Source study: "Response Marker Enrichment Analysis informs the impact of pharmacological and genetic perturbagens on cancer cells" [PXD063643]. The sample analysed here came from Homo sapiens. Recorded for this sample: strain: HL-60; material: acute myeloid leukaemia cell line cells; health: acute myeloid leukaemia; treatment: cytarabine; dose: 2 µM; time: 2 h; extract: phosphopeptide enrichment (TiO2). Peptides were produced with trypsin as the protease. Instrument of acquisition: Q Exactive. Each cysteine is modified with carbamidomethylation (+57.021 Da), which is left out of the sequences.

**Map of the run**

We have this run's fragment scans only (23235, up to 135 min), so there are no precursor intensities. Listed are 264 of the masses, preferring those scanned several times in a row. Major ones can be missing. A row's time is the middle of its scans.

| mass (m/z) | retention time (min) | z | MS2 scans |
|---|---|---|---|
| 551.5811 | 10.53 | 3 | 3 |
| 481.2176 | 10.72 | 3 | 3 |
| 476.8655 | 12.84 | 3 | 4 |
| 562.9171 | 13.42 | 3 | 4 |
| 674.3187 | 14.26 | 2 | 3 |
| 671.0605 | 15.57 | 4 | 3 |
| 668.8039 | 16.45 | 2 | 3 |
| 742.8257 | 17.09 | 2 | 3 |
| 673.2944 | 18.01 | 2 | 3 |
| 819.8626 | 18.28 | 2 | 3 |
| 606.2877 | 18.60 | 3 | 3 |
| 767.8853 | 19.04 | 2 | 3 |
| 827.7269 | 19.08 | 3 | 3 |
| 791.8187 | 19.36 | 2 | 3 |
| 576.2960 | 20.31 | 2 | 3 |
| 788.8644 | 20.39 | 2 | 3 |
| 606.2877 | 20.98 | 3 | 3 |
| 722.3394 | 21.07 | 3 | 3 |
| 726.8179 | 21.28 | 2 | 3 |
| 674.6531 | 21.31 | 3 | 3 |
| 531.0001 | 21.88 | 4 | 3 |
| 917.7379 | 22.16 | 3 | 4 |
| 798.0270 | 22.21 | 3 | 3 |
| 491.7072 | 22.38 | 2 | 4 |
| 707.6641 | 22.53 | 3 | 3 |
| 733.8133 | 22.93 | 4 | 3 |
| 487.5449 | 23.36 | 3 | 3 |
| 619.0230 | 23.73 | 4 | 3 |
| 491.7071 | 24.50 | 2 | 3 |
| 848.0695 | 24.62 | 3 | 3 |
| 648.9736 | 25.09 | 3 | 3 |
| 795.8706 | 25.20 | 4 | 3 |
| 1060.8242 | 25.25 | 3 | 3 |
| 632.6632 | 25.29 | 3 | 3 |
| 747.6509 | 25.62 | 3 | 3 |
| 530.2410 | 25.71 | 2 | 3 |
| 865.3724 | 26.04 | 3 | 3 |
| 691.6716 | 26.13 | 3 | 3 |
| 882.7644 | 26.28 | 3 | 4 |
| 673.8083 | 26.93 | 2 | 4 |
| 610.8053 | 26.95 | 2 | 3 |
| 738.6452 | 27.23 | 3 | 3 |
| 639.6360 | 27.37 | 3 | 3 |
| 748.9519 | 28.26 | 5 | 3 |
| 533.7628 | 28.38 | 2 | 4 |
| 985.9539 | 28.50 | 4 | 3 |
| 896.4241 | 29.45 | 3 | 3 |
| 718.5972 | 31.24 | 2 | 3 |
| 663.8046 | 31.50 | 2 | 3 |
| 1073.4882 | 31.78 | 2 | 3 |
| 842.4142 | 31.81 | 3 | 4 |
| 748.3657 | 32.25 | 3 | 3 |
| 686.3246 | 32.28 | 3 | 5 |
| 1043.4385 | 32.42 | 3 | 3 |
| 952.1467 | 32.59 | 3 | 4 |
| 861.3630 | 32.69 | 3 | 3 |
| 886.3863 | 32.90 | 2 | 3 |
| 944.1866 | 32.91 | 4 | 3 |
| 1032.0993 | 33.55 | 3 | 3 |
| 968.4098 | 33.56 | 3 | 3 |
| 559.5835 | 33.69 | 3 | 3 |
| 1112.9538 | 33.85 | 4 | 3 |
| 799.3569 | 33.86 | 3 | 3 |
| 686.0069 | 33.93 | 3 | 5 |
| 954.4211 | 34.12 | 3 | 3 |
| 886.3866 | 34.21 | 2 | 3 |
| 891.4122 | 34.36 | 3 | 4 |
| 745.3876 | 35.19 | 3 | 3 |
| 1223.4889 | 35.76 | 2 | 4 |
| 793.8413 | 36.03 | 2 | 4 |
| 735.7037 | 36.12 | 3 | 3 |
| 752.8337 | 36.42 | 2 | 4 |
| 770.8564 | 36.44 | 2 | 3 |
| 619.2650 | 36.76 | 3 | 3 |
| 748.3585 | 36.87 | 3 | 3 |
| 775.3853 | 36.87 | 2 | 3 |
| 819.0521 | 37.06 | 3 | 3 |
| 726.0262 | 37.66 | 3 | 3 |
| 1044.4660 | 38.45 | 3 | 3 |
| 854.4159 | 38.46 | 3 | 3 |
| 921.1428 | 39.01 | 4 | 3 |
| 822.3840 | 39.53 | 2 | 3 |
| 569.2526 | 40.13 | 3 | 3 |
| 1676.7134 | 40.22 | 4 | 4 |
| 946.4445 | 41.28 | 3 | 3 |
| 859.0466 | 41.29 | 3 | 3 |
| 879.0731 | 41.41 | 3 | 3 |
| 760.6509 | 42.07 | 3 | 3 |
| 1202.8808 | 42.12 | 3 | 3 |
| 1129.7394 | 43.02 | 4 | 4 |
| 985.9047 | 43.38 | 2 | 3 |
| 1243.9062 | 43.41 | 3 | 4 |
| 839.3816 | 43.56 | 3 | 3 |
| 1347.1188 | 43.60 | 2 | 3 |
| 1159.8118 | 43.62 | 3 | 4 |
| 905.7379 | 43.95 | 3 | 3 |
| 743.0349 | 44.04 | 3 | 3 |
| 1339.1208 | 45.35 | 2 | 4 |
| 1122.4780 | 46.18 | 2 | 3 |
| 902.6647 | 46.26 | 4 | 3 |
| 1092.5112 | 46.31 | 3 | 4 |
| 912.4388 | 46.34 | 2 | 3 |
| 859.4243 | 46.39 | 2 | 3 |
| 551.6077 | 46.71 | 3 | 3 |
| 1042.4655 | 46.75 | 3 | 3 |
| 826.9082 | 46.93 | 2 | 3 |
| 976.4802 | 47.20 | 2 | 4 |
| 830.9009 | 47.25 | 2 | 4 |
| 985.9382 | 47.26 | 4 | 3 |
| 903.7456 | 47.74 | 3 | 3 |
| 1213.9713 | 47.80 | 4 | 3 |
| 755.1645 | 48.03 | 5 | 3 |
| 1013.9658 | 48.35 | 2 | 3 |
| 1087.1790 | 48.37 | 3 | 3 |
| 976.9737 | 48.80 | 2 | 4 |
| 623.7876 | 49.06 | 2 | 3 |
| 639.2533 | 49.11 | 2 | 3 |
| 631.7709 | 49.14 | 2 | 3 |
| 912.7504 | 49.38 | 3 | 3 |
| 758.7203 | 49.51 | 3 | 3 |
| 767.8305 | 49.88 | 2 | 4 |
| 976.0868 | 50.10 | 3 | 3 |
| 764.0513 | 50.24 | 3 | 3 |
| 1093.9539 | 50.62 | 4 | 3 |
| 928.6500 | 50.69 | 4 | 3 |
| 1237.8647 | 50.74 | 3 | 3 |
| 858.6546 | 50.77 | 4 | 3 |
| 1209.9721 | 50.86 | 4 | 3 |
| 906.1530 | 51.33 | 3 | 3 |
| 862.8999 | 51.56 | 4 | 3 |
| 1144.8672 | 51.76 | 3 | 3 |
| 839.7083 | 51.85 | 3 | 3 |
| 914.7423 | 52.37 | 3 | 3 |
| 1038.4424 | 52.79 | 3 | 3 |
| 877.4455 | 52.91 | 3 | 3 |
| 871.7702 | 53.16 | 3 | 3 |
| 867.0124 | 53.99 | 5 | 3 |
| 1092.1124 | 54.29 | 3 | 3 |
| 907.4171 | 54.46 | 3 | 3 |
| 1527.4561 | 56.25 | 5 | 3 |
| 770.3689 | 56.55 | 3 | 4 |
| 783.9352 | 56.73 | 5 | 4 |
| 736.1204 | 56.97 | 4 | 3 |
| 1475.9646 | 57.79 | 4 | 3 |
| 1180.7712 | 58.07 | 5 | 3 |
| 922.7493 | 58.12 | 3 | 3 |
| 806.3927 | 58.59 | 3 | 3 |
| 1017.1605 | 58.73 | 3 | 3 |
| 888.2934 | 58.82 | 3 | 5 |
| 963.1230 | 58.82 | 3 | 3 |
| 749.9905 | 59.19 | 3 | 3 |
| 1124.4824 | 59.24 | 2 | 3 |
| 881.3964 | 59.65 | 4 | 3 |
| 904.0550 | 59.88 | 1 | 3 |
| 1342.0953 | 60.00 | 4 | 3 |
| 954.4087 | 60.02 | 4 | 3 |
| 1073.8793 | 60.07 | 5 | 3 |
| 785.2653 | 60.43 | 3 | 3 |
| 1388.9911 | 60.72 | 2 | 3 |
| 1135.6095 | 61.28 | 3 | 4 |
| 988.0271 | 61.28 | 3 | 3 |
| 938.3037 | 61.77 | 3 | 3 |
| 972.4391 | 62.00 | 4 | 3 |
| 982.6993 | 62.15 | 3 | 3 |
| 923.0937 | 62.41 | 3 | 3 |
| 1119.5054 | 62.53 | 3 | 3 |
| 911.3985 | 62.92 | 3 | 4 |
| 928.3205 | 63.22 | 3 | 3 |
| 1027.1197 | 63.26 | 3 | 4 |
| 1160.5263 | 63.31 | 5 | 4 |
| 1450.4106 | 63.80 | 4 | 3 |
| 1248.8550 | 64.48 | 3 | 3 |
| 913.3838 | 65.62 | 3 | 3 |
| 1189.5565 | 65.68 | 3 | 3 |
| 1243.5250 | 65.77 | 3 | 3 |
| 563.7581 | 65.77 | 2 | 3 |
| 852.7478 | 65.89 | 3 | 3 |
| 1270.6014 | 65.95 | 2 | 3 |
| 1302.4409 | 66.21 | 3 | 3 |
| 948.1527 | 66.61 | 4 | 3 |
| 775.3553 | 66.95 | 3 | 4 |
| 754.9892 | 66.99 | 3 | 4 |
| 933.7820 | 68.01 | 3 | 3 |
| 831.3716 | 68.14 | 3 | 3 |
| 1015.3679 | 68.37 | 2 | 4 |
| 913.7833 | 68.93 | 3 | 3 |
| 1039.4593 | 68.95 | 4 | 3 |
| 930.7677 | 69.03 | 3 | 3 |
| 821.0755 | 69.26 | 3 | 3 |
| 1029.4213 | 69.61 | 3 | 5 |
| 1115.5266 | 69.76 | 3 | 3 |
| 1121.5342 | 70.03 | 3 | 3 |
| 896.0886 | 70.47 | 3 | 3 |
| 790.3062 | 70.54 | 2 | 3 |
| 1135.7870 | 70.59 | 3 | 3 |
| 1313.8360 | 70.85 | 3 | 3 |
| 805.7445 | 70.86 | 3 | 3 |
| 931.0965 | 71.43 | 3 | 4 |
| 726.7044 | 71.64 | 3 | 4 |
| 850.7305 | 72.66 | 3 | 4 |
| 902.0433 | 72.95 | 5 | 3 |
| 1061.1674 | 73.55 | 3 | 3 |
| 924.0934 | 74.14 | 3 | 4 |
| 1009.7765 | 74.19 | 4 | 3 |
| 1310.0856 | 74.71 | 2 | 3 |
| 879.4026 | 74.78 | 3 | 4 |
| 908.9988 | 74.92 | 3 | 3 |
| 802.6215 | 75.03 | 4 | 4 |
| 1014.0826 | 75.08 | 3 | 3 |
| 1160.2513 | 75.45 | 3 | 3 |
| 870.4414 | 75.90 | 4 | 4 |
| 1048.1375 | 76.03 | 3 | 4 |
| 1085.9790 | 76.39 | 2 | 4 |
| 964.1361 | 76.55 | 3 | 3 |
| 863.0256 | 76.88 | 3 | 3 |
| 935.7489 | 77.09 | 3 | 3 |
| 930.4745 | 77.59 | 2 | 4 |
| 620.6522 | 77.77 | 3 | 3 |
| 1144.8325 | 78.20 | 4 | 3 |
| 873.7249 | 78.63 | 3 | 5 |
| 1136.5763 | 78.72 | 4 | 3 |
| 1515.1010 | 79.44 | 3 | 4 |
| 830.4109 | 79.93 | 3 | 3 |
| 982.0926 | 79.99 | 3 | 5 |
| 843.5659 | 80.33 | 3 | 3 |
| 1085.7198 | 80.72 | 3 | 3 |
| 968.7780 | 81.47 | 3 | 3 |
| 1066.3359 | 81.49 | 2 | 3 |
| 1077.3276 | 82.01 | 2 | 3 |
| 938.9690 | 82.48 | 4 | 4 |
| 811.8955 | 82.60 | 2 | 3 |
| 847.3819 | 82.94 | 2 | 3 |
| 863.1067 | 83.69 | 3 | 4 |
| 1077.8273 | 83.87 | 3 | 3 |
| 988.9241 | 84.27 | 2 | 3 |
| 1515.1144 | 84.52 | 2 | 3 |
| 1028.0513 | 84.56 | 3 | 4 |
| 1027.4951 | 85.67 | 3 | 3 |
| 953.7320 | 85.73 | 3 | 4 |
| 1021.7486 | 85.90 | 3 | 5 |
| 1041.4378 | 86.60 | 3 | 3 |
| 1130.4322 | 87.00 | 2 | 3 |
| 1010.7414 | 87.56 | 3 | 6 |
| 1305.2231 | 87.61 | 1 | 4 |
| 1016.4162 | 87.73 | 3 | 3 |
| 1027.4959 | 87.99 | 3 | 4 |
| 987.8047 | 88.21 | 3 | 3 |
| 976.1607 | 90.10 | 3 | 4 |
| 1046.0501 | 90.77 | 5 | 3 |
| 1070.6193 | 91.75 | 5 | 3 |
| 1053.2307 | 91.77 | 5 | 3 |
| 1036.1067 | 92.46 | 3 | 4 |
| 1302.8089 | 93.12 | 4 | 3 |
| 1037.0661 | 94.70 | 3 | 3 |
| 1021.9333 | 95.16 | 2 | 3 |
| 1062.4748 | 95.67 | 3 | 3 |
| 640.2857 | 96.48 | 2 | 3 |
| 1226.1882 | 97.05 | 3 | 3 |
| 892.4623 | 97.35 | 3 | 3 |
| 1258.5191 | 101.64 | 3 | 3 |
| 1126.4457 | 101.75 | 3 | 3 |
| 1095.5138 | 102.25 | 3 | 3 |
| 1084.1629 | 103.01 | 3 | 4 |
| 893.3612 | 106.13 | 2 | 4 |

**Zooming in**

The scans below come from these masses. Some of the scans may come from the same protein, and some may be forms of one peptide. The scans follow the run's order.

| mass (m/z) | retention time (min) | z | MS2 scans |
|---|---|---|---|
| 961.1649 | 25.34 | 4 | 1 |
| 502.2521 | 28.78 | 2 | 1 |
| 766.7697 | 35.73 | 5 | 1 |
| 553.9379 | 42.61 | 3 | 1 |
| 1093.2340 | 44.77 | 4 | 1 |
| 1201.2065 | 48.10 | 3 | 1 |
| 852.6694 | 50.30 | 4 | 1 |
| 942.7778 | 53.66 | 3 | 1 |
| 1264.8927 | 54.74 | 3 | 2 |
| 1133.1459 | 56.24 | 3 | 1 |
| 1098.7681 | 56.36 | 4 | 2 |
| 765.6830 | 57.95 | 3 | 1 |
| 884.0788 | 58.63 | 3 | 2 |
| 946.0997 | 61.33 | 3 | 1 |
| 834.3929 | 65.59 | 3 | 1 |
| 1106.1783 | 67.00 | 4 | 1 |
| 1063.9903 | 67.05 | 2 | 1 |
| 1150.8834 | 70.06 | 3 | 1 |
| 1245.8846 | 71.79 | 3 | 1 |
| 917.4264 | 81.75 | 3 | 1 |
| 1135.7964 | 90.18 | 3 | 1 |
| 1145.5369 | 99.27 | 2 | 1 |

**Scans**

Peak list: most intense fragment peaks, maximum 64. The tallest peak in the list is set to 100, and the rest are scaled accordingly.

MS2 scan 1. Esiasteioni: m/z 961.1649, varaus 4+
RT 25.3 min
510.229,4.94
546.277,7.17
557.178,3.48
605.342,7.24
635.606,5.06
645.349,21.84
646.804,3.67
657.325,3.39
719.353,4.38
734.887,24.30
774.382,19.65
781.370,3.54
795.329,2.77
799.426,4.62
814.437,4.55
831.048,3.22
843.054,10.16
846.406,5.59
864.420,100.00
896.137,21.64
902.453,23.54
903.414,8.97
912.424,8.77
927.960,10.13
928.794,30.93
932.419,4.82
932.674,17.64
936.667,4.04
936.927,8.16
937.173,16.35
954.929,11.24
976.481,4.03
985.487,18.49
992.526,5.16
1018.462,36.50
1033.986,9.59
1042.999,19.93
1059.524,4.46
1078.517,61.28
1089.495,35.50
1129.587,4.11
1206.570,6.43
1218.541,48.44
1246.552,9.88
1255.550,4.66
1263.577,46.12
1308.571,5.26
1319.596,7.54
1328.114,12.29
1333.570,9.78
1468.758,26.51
Assigned peaks: {"864.420": "y(8)", "992.526": "y(9) +K", "1129.587": "y(10) +H", "1468.758": "y(13) +PEI", "734.887": "y(13)^2+", "927.960": "y(16)^2+ +EEK", "985.487": "y(17)^2+ +D", "657.325": "y(17)^3+", "1042.999": "y(18)^2+ +D", "1078.517": "y(19)^2+ +A", "719.353": "y(19)^3+", "781.370": "y(21)^3+ +GE", "546.277": "b(4)", "645.349": "b(5) +V", "774.382": "b(6) +E", "1018.462": "b(8) +ED", "1089.495": "b(9) +A", "1218.541": "b(10) +E", "1333.570": "b(11) +D", "846.406": "y(8)-H2O", "976.481": "y(17)-H2O^2+", "1033.986": "y(18)-H2O^2+", "1246.552": "y(22)-NH3^2+", "1263.577": "y(23)-H3PO4^2+", "1328.114": "y(24)-H3PO4^2+", "936.667": "prec-H3PO4^4+", "605.342": "internal-PEIHK"}
Proposed peptide: FRNQVEEDAEDS(ph)GEADDEEKPEIHKPGQNSFSK, probability 99%
Protein: WD repeat and HMG-box DNA-binding protein 1 (WDHD1, O75717)

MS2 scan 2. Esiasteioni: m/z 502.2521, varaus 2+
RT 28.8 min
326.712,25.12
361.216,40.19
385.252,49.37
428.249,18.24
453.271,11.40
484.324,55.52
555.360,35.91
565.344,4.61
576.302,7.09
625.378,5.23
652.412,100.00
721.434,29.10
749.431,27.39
Assigned peaks: {"385.252": "y(3) +PLR", "484.324": "y(4) +V", "555.360": "y(5) +A", "652.412": "y(6) +P", "326.712": "y(6)^2+", "721.434": "y(7)-H3PO4", "361.216": "y(7)-H3PO4^2+"}
Proposed peptide: SPS(ph)PAVPLR, probability 95%; else S(ph)PSPAVPLR, probability 5%
Protein: Nuclear factor related to kappa-B-binding protein (NFRKB, Q6P4R8)

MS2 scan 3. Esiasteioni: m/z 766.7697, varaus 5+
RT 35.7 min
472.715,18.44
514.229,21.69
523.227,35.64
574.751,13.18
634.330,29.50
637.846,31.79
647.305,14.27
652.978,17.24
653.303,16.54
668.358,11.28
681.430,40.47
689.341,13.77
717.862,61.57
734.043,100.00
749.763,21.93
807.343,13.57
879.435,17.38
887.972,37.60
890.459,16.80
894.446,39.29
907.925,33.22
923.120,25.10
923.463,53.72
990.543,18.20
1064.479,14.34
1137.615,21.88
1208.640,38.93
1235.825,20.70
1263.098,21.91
Assigned peaks: {"681.430": "y(6)", "990.543": "y(9) +GDH", "1137.615": "y(10) +F", "1208.640": "y(11) +A", "887.972": "y(17)^2+", "523.227": "b(10)-H3PO4^2+"}
Proposed peptide: S(ph)PQNSHSHSTPSSSVRPNSPSPTALAFGDHPIVQPK with an M+1 precursor, probability 15%; else SPQNSHSHST(ph)PSSSVRPNSPSPTALAFGDHPIVQPK with an M+1 precursor, probability 10%; else SPQNSHSHSTPSSSVRPNS(ph)PSPTALAFGDHPIVQPK with an M+1 precursor, probability 10%; else SPQNSHSHS(ph)TPSSSVRPNSPSPTALAFGDHPIVQPK with an M+1 precursor, probability 5%
Protein: Serine/threonine-protein kinase tousled-like 1 (TLK1, Q9UKI8), if the peptide is right

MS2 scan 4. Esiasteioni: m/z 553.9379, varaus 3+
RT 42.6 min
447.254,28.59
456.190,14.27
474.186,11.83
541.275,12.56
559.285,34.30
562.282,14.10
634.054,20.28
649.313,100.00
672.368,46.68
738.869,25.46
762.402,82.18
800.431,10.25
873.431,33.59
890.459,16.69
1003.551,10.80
Assigned peaks: {"447.254": "y(4)", "562.282": "y(5) +D", "649.313": "y(6) +S", "762.402": "y(7) +L", "890.459": "y(8) +Q", "1003.551": "y(9) +L", "873.431": "y(8)-NH3", "559.285": "b(5)-H3PO4", "672.368": "b(6)-H3PO4", "800.431": "b(7)-H3PO4"}
Proposed peptide: LS(ph)QTFLQLSDGDKK, probability 55%; else LSQT(ph)FLQLSDGDKK, probability 35%
Protein: Dedicator of cytokinesis protein 2 (DOCK2, Q92608)

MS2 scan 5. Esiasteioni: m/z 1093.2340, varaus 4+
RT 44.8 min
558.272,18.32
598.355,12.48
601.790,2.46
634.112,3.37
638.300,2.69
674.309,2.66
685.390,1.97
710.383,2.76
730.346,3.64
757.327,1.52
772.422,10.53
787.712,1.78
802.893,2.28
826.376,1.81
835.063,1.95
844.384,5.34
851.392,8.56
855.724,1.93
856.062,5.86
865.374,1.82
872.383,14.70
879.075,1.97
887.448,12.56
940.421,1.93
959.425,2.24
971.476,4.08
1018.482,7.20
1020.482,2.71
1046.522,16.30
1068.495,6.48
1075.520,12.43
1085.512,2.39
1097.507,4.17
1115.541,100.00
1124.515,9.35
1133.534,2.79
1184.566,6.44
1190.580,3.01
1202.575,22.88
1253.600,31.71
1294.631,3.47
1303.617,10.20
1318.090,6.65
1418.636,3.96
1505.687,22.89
Assigned peaks: {"1115.541": "y(9)", "558.272": "y(9)^2+", "1202.575": "y(10) +S", "601.790": "y(10)^2+", "1018.482": "y(19)^2+", "1418.636": "y(37)^3+", "1124.515": "b(10)", "1097.507": "y(9)-H2O", "1184.566": "y(10)-H2O", "1253.600": "b(11)-H2O", "1068.495": "prec-H3PO4^4+"}
Proposed peptide: DIGEEMLQHAFEGY(ph)NVCIFAYGQTGAGKSYTMMGKQEK with an M+1 precursor, probability 25%; else DIGEEMLQHAFEGYNVCIFAY(ph)GQTGAGKSYTMMGKQEK with an M+1 precursor, probability 15%; else DIGEEMLQHAFEGYNVCIFAYGQT(ph)GAGKSYTMMGKQEK with an M+1 precursor, probability 15%
Protein: Kinesin-like protein KIF1A (KIF1A, Q12756), if the peptide is right

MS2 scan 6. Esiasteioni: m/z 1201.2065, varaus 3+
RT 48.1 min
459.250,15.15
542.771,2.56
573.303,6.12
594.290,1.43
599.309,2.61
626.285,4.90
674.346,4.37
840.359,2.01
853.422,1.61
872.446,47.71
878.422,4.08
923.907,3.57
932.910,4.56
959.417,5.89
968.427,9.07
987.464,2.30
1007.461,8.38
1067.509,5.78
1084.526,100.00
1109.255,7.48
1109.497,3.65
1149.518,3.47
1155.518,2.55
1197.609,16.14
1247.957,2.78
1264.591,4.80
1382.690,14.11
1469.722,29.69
Assigned peaks: {"459.250": "y(5)", "573.303": "y(6) +N", "674.346": "y(7) +T", "872.446": "y(9) +PT", "987.464": "y(10) +D", "1084.526": "y(11) +P", "542.771": "y(11)^2+", "1197.609": "y(12) +L", "599.309": "y(12)^2+", "1382.690": "y(14) +GQ", "1469.722": "y(15) +S", "878.422": "b(7)", "1007.461": "b(8) +E", "1264.591": "b(11) +GSL", "1067.509": "y(11)-NH3", "932.910": "b(17)-H3PO4^2+", "968.427": "b(18)-H3PO4^2+"}
Proposed peptide: YTLENKEEGSLS(ph)DTEADAVSGQLPDPTTNPSAGK, probability 40%; else YTLENKEEGSLSDT(ph)EADAVSGQLPDPTTNPSAGK, probability 30%; else YTLENKEEGS(ph)LSDTEADAVSGQLPDPTTNPSAGK, probability 20%
Protein: Leucine-rich repeat-containing protein 47 (LRRC47, Q8N1G4)

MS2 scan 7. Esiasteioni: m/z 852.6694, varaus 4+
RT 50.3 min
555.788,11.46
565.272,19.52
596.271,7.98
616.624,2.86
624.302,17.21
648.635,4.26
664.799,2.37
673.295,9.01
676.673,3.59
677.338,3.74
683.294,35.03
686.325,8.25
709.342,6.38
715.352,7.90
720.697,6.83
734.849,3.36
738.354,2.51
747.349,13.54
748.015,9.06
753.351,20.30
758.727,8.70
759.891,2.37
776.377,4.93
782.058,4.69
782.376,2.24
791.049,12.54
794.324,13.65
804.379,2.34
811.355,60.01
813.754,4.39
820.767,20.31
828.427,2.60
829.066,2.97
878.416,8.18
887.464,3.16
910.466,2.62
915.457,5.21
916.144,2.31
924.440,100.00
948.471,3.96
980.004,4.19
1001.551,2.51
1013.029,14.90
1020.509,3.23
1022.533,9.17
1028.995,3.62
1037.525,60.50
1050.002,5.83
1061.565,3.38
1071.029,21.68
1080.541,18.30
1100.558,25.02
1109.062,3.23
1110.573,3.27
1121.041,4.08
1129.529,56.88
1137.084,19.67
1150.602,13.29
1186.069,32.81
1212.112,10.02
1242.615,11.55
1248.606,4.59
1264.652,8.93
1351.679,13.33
Assigned peaks: {"596.271": "y(4)", "683.294": "y(5) +S", "811.355": "y(6) +Q", "924.440": "y(7) +L", "1037.525": "y(8) +L", "1150.602": "y(9) +L", "1264.652": "y(10) +N", "1351.679": "y(11) +S", "1100.558": "y(19)^2+", "948.471": "y(25)^3+", "565.272": "b(5)", "887.464": "b(8) +PPK", "648.635": "b(18)^3+", "1028.995": "b(19)^2+ +L", "686.325": "b(19)^3+", "715.352": "b(20)^3+ +S", "1129.529": "b(21)^2+ +N", "753.351": "b(21)^3+", "1186.069": "b(22)^2+ +L", "791.049": "b(22)^3+", "1242.615": "b(23)^2+ +L", "794.324": "y(6)-NH3", "1020.509": "y(8)-NH3", "1212.112": "y(22)-H3PO4^2+", "1110.573": "b(11)-H3PO4", "555.788": "b(11)-H3PO4^2+", "673.295": "b(13)-NH3^2+", "980.004": "b(19)-H3PO4^2+", "1080.541": "b(21)-H3PO4^2+", "1137.084": "b(22)-H3PO4^2+"}
Proposed peptide: TPTHQPPKPGS(ph)PGRPACPLSNLLLQSYEER, probability 90%
Protein: Coiled-coil domain-containing protein 97 (CCDC97, Q96F63)

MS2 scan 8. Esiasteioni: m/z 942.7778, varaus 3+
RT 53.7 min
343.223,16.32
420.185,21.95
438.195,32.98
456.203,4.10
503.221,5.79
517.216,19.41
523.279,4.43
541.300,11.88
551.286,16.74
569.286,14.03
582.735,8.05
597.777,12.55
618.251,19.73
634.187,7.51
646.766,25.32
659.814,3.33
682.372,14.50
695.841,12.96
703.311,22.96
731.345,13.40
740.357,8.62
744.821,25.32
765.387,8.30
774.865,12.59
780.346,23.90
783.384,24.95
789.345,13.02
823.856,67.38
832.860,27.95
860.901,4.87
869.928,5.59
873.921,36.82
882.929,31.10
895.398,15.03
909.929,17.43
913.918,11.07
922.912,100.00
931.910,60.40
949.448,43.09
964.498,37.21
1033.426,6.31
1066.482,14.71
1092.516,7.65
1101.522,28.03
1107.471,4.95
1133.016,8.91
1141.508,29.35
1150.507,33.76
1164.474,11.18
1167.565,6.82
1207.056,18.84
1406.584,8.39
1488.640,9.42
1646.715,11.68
Assigned peaks: {"964.498": "y(9)", "1033.426": "b(9)", "517.216": "b(9)^2+", "1164.474": "b(10) +M", "582.735": "b(10)^2+", "618.251": "b(11)^2+ +A", "646.766": "b(12)^2+ +G", "703.311": "b(13)^2+ +L", "789.345": "b(15)^2+ +TA", "832.860": "b(16)^2+ +S", "931.910": "b(18)^2+ +PT", "1066.482": "b(10)-H3PO4", "597.777": "b(12)-H3PO4^2+", "1488.640": "b(14)-H2O", "744.821": "b(14)-H2O^2+", "740.357": "b(15)-H3PO4^2+", "780.346": "b(15)-H2O^2+", "1646.715": "b(16)-H2O", "823.856": "b(16)-H2O^2+", "882.929": "b(18)-H3PO4^2+", "922.912": "b(18)-H2O^2+", "1107.471": "b(22)-NH3^2+", "1150.507": "b(23)-H2O^2+", "1207.056": "b(24)-H2O^2+"}
Proposed peptide: RSNSS(ph)GNLHMAGLTASPTPPSSSIITY, probability 30%; else RSNS(ph)SGNLHMAGLTASPTPPSSSIITY, probability 30%; else RS(ph)NSSGNLHMAGLTASPTPPSSSIITY, probability 30%
Protein: Serine/threonine-protein kinase tousled-like 1 (TLK1, Q9UKI8)

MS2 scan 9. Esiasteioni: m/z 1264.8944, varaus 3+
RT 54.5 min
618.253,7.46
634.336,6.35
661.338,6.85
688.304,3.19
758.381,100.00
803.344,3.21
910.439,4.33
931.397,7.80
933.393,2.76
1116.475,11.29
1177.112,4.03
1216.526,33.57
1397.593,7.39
Assigned peaks: {"661.338": "y(5)", "758.381": "y(6) +P", "688.304": "b(7)", "803.344": "b(8) +D", "931.397": "b(10) +GA", "1116.475": "b(12) +GQ", "618.253": "internal-PGNAYD"}
Proposed peptide: GQPGNAYDGAGQPSAAYLSM(ox)SQGAVANANST(ph)PPPYER with an M+2 precursor, probability 30%; else GQPGNAYDGAGQPSAAYLSM(ox)SQGAVANANS(ph)TPPPYER with an M+2 precursor, probability 15%
Protein: RNA-binding protein 14 (RBM14, Q96PK6), if the peptide is right

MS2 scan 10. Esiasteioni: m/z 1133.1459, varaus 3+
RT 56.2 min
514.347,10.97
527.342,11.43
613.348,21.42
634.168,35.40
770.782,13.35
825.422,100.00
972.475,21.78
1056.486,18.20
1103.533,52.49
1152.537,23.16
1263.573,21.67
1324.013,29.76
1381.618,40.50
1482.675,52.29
Assigned peaks: {"613.348": "y(5)", "825.422": "y(7) +PD", "972.475": "y(8) +F", "1103.533": "y(9) +M", "1381.618": "y(11) +YD", "1482.675": "y(12) +T"}
Proposed peptide: ASDPHLGTPS(ph)PEDCELETYDMFPDTIHSR, probability 25%; else ASDPHLGT(ph)PSPEDCELETYDMFPDTIHSR, probability 20%; else AS(ph)DPHLGTPSPEDCELETYDMFPDTIHSR, probability 10%
Protein: Mitogen-activated protein kinase kinase kinase kinase 2 (MAP4K2, Q12851), if the peptide is right

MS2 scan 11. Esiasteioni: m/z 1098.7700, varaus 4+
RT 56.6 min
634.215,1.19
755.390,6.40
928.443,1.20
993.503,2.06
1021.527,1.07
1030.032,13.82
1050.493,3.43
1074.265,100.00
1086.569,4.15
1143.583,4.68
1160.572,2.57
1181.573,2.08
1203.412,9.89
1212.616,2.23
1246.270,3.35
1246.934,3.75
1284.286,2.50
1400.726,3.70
Assigned peaks: {"755.390": "y(7)", "1030.032": "y(18)^2+", "1086.569": "y(19)^2+ +L", "1143.583": "y(20)^2+ +N", "1021.527": "y(18)-NH3^2+", "1074.265": "prec-H3PO4^4+"}
Proposed peptide: TGSS(ph)LLKEEEEDGQEGSIHNLPLVTSQRPFYDGPMPTPR, probability 15%; else TGS(ph)SLLKEEEEDGQEGSIHNLPLVTSQRPFYDGPMPTPR, probability 15%; else TGSSLLKEEEEDGQEGS(ph)IHNLPLVTSQRPFYDGPMPTPR, probability 15%; else T(ph)GSSLLKEEEEDGQEGSIHNLPLVTSQRPFYDGPMPTPR, probability 10%
Protein: WD repeat and HMG-box DNA-binding protein 1 (WDHD1, O75717), if the peptide is right

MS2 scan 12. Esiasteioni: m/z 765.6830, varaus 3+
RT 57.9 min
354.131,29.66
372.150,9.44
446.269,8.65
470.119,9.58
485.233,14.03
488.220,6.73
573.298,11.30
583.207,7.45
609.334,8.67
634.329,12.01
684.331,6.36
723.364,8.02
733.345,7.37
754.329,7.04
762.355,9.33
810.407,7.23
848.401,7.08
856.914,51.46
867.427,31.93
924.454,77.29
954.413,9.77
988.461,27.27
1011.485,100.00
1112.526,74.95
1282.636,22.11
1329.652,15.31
Assigned peaks: {"446.269": "y(4)", "609.334": "y(5) +Y", "723.364": "y(6) +N", "810.407": "y(7) +S", "867.427": "y(8) +G", "924.454": "y(9) +G", "1011.485": "y(10) +S", "1112.526": "y(11) +T", "1282.636": "y(13) +GL", "856.914": "y(17)^2+", "470.119": "b(4)", "583.207": "b(5) +I", "848.401": "y(17)-NH3^2+", "372.150": "b(4)-H3PO4", "485.233": "b(5)-H3PO4"}
Proposed peptide: SS(ph)SQIPEGFGLTSGGSNYSLAR, probability 40%; else SSS(ph)QIPEGFGLTSGGSNYSLAR, probability 30%; else S(ph)SSQIPEGFGLTSGGSNYSLAR, probability 30%
Protein: WD repeat-containing protein 7 (WDR7, Q9Y4E6)

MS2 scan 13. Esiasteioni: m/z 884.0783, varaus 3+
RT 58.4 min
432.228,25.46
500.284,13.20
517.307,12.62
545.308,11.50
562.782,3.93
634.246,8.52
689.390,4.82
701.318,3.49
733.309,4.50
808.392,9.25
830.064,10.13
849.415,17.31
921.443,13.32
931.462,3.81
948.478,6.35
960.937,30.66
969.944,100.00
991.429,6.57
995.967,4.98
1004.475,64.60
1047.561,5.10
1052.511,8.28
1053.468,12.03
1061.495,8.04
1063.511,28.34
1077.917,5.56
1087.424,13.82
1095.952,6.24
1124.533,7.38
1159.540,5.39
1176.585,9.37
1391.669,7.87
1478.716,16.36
Assigned peaks: {"689.390": "y(6)", "849.415": "y(7) +C", "948.478": "y(8) +V", "1063.511": "y(9) +D", "1176.585": "y(10) +I", "1391.669": "y(12) +NT", "1478.716": "y(13) +S", "808.392": "y(14)^2+ +H", "921.443": "y(16)^2+ +PE", "1053.468": "y(18)^2+ +PS(ph)", "432.228": "b(4)", "545.308": "b(5) +I", "931.462": "y(8)-NH3", "1004.475": "y(18)-H3PO4^2+"}
Proposed peptide: FGINIPS(ph)PEHSNTIDVCNTVDIK, probability 99%
Protein: E3 ubiquitin-protein ligase MSL2 (MSL2, Q9HCI7)

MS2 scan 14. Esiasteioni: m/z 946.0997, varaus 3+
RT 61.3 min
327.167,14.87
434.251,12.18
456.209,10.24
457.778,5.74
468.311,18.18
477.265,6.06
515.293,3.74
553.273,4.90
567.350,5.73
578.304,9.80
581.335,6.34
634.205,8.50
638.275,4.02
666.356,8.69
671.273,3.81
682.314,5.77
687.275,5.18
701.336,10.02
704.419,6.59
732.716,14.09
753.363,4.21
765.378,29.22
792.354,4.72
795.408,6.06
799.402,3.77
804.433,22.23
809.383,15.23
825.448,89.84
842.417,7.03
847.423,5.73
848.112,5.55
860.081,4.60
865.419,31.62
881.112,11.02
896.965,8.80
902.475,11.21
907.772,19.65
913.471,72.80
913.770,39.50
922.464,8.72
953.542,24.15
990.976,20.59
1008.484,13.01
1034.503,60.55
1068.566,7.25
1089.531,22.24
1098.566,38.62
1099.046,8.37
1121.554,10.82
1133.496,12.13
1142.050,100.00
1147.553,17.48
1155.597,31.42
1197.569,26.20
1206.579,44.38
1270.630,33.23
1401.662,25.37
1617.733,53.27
Assigned peaks: {"581.335": "y(5)", "825.448": "y(7) +PF", "953.542": "y(8) +K", "1068.566": "y(9) +D", "1155.597": "y(10) +S", "578.304": "y(10)^2+", "1270.630": "y(11) +D", "1401.662": "y(12) +M", "701.336": "y(12)^2+", "1617.733": "y(14) +SE", "809.383": "y(14)^2+", "922.464": "y(16)^2+ +LL", "990.976": "y(17)^2+ +H", "1034.503": "y(18)^2+ +S", "1142.050": "y(20)^2+ +SQ", "1206.579": "y(21)^2+ +E", "1089.531": "y(19)-H2O^2+", "1197.569": "y(21)-H2O^2+", "327.167": "b(4)-H3PO4", "456.209": "b(5)-H3PO4", "1008.484": "b(10)-H3PO4", "1121.554": "b(11)-H3PO4", "792.354": "b(15)-H3PO4^2+"}
Proposed peptide: SGS(ph)LESQSHLLSEMDSDKPFFSLSK, probability 55%; else S(ph)GSLESQSHLLSEMDSDKPFFSLSK, probability 40%
Protein: FERM domain-containing protein 4B (FRMD4B, Q9Y2L6)

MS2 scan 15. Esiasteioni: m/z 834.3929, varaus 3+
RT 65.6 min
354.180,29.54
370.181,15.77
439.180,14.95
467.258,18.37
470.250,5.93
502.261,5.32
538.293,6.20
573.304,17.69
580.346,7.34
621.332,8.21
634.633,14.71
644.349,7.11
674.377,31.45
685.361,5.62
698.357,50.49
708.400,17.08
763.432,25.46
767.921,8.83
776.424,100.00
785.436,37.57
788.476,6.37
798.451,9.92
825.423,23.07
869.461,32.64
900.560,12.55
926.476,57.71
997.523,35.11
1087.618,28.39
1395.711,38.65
Assigned peaks: {"573.304": "y(5)", "644.349": "y(6) +A", "869.461": "y(8) +PQ", "926.476": "y(9) +G", "997.523": "y(10) +A", "621.332": "y(12)^2+ +PF", "1395.711": "y(14) +PG", "698.357": "y(14)^2+", "538.293": "b(5)", "354.180": "internal-AGPQ"}
Proposed peptide: (ac)-STPPLAAS(ph)GMAPGPFAGPQAQQAAR, probability 45%; else (ac)-ST(ph)PPLAASGMAPGPFAGPQAQQAAR, probability 30%; else (ac)-S(ph)TPPLAASGMAPGPFAGPQAQQAAR, probability 15%
Protein: Mediator of RNA polymerase II transcription subunit 30 (MED30, Q96HR3)

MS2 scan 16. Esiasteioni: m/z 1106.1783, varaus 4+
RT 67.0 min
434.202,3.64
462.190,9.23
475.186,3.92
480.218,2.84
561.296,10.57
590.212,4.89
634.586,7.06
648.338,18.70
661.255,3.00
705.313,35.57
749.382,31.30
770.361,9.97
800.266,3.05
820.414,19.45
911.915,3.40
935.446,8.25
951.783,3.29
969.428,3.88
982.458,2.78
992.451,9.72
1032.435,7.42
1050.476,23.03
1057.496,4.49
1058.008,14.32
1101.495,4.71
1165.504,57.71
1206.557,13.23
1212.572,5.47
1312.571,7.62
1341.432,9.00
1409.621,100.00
Assigned peaks: {"561.296": "y(5)", "648.338": "y(6) +S", "749.382": "y(7) +T", "820.414": "y(8) +A", "935.446": "y(9) +D", "1050.476": "y(10) +D", "1165.504": "y(11) +D", "1312.571": "y(12) +F", "1409.621": "y(13) +P", "705.313": "y(13)^2+", "480.218": "b(4)", "475.186": "internal-PFDD", "590.212": "internal-PFDDD"}
Proposed peptide: TQSYPTDWS(ph)DDESNNPFSSTDANGDSNPFDDDATSGTEVR, probability 15%; else TQSYPTDWSDDES(ph)NNPFSSTDANGDSNPFDDDATSGTEVR, probability 15%; else TQSYPTDWSDDESNNPFSS(ph)TDANGDSNPFDDDATSGTEVR, probability 15%; else TQSYPTDWSDDESNNPFS(ph)STDANGDSNPFDDDATSGTEVR, probability 15%
Protein: Protein kinase C and casein kinase substrate in neurons protein 2 (PACSIN2, Q9UNF0), if the peptide is right

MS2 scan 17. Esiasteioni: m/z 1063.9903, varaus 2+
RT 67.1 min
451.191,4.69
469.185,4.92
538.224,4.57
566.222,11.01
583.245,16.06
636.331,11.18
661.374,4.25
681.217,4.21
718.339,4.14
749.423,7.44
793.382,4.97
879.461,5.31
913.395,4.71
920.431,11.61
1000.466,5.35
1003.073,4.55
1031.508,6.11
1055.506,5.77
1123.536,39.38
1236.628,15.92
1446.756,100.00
Assigned peaks: {"636.331": "y(6)", "749.423": "y(7) +L", "1123.536": "y(11)", "1236.628": "y(12) +L", "1446.756": "y(14) +PL", "681.217": "b(6)", "583.245": "b(6)-H3PO4", "793.382": "b(8)-H3PO4"}
Proposed peptide: VGDS(ph)QNPLLSDGDLSTMIGK, probability 90%
Protein: Transcription initiation factor IIB (GTF2B, Q00403)

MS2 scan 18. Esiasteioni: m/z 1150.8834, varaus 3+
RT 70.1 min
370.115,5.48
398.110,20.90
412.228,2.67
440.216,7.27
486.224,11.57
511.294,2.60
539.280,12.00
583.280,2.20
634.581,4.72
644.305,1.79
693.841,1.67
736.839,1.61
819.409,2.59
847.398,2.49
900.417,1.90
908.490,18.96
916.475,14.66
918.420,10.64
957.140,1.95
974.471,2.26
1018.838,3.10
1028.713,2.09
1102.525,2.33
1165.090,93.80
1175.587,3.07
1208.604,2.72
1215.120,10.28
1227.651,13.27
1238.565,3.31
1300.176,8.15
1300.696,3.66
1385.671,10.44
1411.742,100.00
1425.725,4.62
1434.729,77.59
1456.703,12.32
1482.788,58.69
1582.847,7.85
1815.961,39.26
Assigned peaks: {"819.409": "y(7)", "916.475": "y(8) +P", "1227.651": "y(11) +PTL", "1411.742": "y(13) +PS", "1482.788": "y(14) +A", "1815.961": "y(17) +PHV", "908.490": "y(17)^2+", "1165.090": "y(22)^2+", "1385.671": "y(27)^2+", "398.110": "b(3) +S(ph)MV", "1425.725": "y(28)-NH3^2+", "486.224": "b(4)-H3PO4", "583.280": "b(5)-H3PO4", "370.115": "a(3)", "440.216": "internal-PGDGL", "539.280": "internal-PGDGLV"}
Proposed peptide: S(ph)MVWPGDGLVPDTAEPHVAPSPTLPSTEDVIR, probability 90%
Protein: ARF GTPase-activating protein GIT2 (GIT2, Q14161)

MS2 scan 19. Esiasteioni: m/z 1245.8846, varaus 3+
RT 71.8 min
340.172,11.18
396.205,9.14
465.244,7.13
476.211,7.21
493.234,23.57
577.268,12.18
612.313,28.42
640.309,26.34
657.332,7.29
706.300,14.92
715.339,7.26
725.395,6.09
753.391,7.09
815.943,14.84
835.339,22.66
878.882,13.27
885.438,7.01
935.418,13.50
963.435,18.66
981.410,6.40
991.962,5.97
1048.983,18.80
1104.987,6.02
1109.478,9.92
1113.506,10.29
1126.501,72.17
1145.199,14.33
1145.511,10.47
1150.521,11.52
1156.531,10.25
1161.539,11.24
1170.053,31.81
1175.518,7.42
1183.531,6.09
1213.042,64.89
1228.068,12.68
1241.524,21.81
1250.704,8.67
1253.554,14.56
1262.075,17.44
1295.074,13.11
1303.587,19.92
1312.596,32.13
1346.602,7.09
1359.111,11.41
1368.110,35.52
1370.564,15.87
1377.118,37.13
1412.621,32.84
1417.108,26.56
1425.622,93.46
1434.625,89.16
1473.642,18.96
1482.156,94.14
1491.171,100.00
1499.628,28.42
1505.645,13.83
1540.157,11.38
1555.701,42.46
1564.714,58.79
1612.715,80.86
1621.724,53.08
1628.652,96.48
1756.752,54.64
Assigned peaks: {"706.300": "y(6)", "835.339": "y(7) +E", "963.435": "y(8) +K", "1126.501": "y(9) +Y", "1241.524": "y(10) +D", "1370.564": "y(11) +E", "1499.628": "y(12) +E", "1628.652": "y(13) +E", "1756.752": "y(14) +K", "878.882": "y(14)^2+", "935.418": "y(15)^2+ +L", "991.962": "y(16)^2+ +L", "1048.983": "y(17)^2+ +N", "1113.506": "y(18)^2+ +E", "1170.053": "y(19)^2+ +I", "1540.157": "y(25)^2+", "657.332": "b(6)", "885.438": "b(8) +ID", "1183.531": "b(20)^2+", "1109.478": "y(9)-NH3", "1104.987": "y(18)-NH3^2+", "1161.539": "y(19)-NH3^2+", "1262.075": "y(21)-H3PO4^2+", "1312.596": "y(22)-H3PO4^2+", "1377.118": "y(23)-H3PO4^2+", "1417.108": "y(23)-H2O^2+", "1434.625": "y(24)-H3PO4^2+", "1491.171": "y(25)-H3PO4^2+", "1564.714": "y(26)-H3PO4^2+", "1621.724": "y(27)-H3PO4^2+", "493.234": "b(5)-NH3", "640.309": "b(6)-NH3", "753.391": "b(7)-NH3", "715.339": "internal-PQNFID"}
Proposed peptide: LGPQNFIDETS(ph)DIENLLKEEEDYKEENNDSK, probability 85%; else LGPQNFIDET(ph)SDIENLLKEEEDYKEENNDSK, probability 15%
Protein: Ribosome biogenesis protein BMS1 homolog (BMS1, Q14692)

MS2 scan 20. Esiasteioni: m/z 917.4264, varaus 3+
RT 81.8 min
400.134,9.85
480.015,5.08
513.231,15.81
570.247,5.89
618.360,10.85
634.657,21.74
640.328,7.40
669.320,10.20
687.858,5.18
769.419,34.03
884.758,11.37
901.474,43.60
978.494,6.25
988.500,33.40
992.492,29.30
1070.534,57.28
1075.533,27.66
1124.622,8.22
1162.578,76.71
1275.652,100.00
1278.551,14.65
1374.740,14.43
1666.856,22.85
Assigned peaks: {"618.360": "y(5)", "901.474": "y(8) +PAD", "988.500": "y(9) +S", "1075.533": "y(10) +S", "1162.578": "y(11) +S", "1275.652": "y(12) +L", "1374.740": "y(13) +V", "687.858": "y(13)^2+", "1666.856": "y(15) +EY", "992.492": "y(18)^2+ +SMV", "1070.534": "y(20)^2+ +GV", "513.231": "b(6)-H3PO4", "570.247": "b(7)-H3PO4", "669.320": "b(8)-H3PO4", "1278.551": "b(13)-H3PO4", "884.758": "prec-H3PO4^3+", "640.328": "internal-PADKLD"}
Proposed peptide: SES(ph)GGLGVSMVEYVLSSSPADKLDSR, probability 60%; else S(ph)ESGGLGVSMVEYVLSSSPADKLDSR, probability 30%
Protein: Pumilio homolog 2 (PUM2, Q8TB72)

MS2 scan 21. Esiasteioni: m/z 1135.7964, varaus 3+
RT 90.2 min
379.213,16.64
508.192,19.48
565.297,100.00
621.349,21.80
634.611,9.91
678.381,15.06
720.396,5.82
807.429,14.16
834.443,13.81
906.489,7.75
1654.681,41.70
Assigned peaks: {"565.297": "y(5)", "678.381": "y(6) +I", "807.429": "y(7) +E", "906.489": "y(8) +V"}
Proposed peptide: DY(ph)NDLFDGDDMSNAGDFLNDNAVEIPSFSK, probability 40%; else DYNDLFDGDDMS(ph)NAGDFLNDNAVEIPSFSK, probability 20%
Protein: WD repeat and HMG-box DNA-binding protein 1 (WDHD1, O75717), if the peptide is right

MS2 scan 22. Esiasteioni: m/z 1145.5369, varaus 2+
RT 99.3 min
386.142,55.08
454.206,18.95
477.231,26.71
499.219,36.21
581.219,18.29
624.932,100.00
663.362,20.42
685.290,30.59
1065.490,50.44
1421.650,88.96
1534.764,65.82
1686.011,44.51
Assigned peaks: {"477.231": "y(4)", "1065.490": "y(9)", "1421.650": "y(12) +ENI", "386.142": "b(3) +(carb)-NNN", "685.290": "b(6) +IDA"}
Proposed peptide: (carb)-NNNIDAAIENIENMLTSENK, probability 40%
Protein: Leucine-rich PPR motif-containing protein, mitochondrial (LRPPRC, P42704), if the peptide is right

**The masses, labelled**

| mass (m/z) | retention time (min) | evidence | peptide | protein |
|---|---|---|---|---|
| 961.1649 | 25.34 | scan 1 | FRNQVEEDAEDS(ph)GEADDEEKPEIHKPGQNSFSK | WDHD1 |
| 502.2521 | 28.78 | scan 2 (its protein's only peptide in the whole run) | SPS(ph)PAVPLR (site uncertain) | NFRKB (rests on one peptide) |
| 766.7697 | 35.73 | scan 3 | S(ph)PQNSHSHSTPSSSVRPNSPSPTALAFGDHPIVQPK with an M+1 precursor (only a guess) | TLK1, if the peptide is right |
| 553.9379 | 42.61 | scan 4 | LS(ph)QTFLQLSDGDKK (site uncertain) | DOCK2 |
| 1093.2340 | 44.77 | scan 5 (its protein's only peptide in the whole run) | DIGEEMLQHAFEGY(ph)NVCIFAYGQTGAGKSYTMMGKQEK with an M+1 precursor (only a guess) | KIF1A, if the peptide is right (rests on one peptide) |
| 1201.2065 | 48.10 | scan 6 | YTLENKEEGSLS(ph)DTEADAVSGQLPDPTTNPSAGK (site uncertain) | LRRC47 |
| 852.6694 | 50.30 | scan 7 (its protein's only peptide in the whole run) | TPTHQPPKPGS(ph)PGRPACPLSNLLLQSYEER | CCDC97 (rests on one peptide) |
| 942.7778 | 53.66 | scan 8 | RSNSS(ph)GNLHMAGLTASPTPPSSSIITY (site uncertain) | TLK1 |
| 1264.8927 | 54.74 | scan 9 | GQPGNAYDGAGQPSAAYLSM(ox)SQGAVANANST(ph)PPPYER with an M+2 precursor (only a guess) | RBM14, if the peptide is right |
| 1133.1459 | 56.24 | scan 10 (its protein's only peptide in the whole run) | ASDPHLGTPS(ph)PEDCELETYDMFPDTIHSR (only a guess) | MAP4K2, if the peptide is right (rests on one peptide) |
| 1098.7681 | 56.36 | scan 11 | TGSS(ph)LLKEEEEDGQEGSIHNLPLVTSQRPFYDGPMPTPR (only a guess) | WDHD1, if the peptide is right |
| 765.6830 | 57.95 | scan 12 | SS(ph)SQIPEGFGLTSGGSNYSLAR (site uncertain) | WDR7 |
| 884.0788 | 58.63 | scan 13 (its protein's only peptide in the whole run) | FGINIPS(ph)PEHSNTIDVCNTVDIK | MSL2 (rests on one peptide) |
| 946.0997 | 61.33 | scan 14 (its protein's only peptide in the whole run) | SGS(ph)LESQSHLLSEMDSDKPFFSLSK (site uncertain) | FRMD4B (rests on one peptide) |
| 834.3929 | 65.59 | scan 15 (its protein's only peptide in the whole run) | (ac)-STPPLAAS(ph)GMAPGPFAGPQAQQAAR (site uncertain) | MED30 (rests on one peptide) |
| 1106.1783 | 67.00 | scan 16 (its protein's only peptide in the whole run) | TQSYPTDWS(ph)DDESNNPFSSTDANGDSNPFDDDATSGTEVR (only a guess) | PACSIN2, if the peptide is right (rests on one peptide) |
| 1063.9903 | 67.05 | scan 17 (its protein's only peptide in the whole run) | VGDS(ph)QNPLLSDGDLSTMIGK | GTF2B (rests on one peptide) |
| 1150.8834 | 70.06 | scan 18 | S(ph)MVWPGDGLVPDTAEPHVAPSPTLPSTEDVIR | GIT2 |
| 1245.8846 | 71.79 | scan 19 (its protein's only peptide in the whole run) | LGPQNFIDETS(ph)DIENLLKEEEDYKEENNDSK (site uncertain) | BMS1 (rests on one peptide) |
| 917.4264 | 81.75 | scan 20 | SES(ph)GGLGVSMVEYVLSSSPADKLDSR (site uncertain) | PUM2 |
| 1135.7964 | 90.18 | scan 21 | DY(ph)NDLFDGDDMSNAGDFLNDNAVEIPSFSK (only a guess) | WDHD1, if the peptide is right |
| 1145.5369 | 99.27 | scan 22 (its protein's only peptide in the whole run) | (carb)-NNNIDAAIENIENMLTSENK (only a guess) | LRPPRC, if the peptide is right (rests on one peptide) |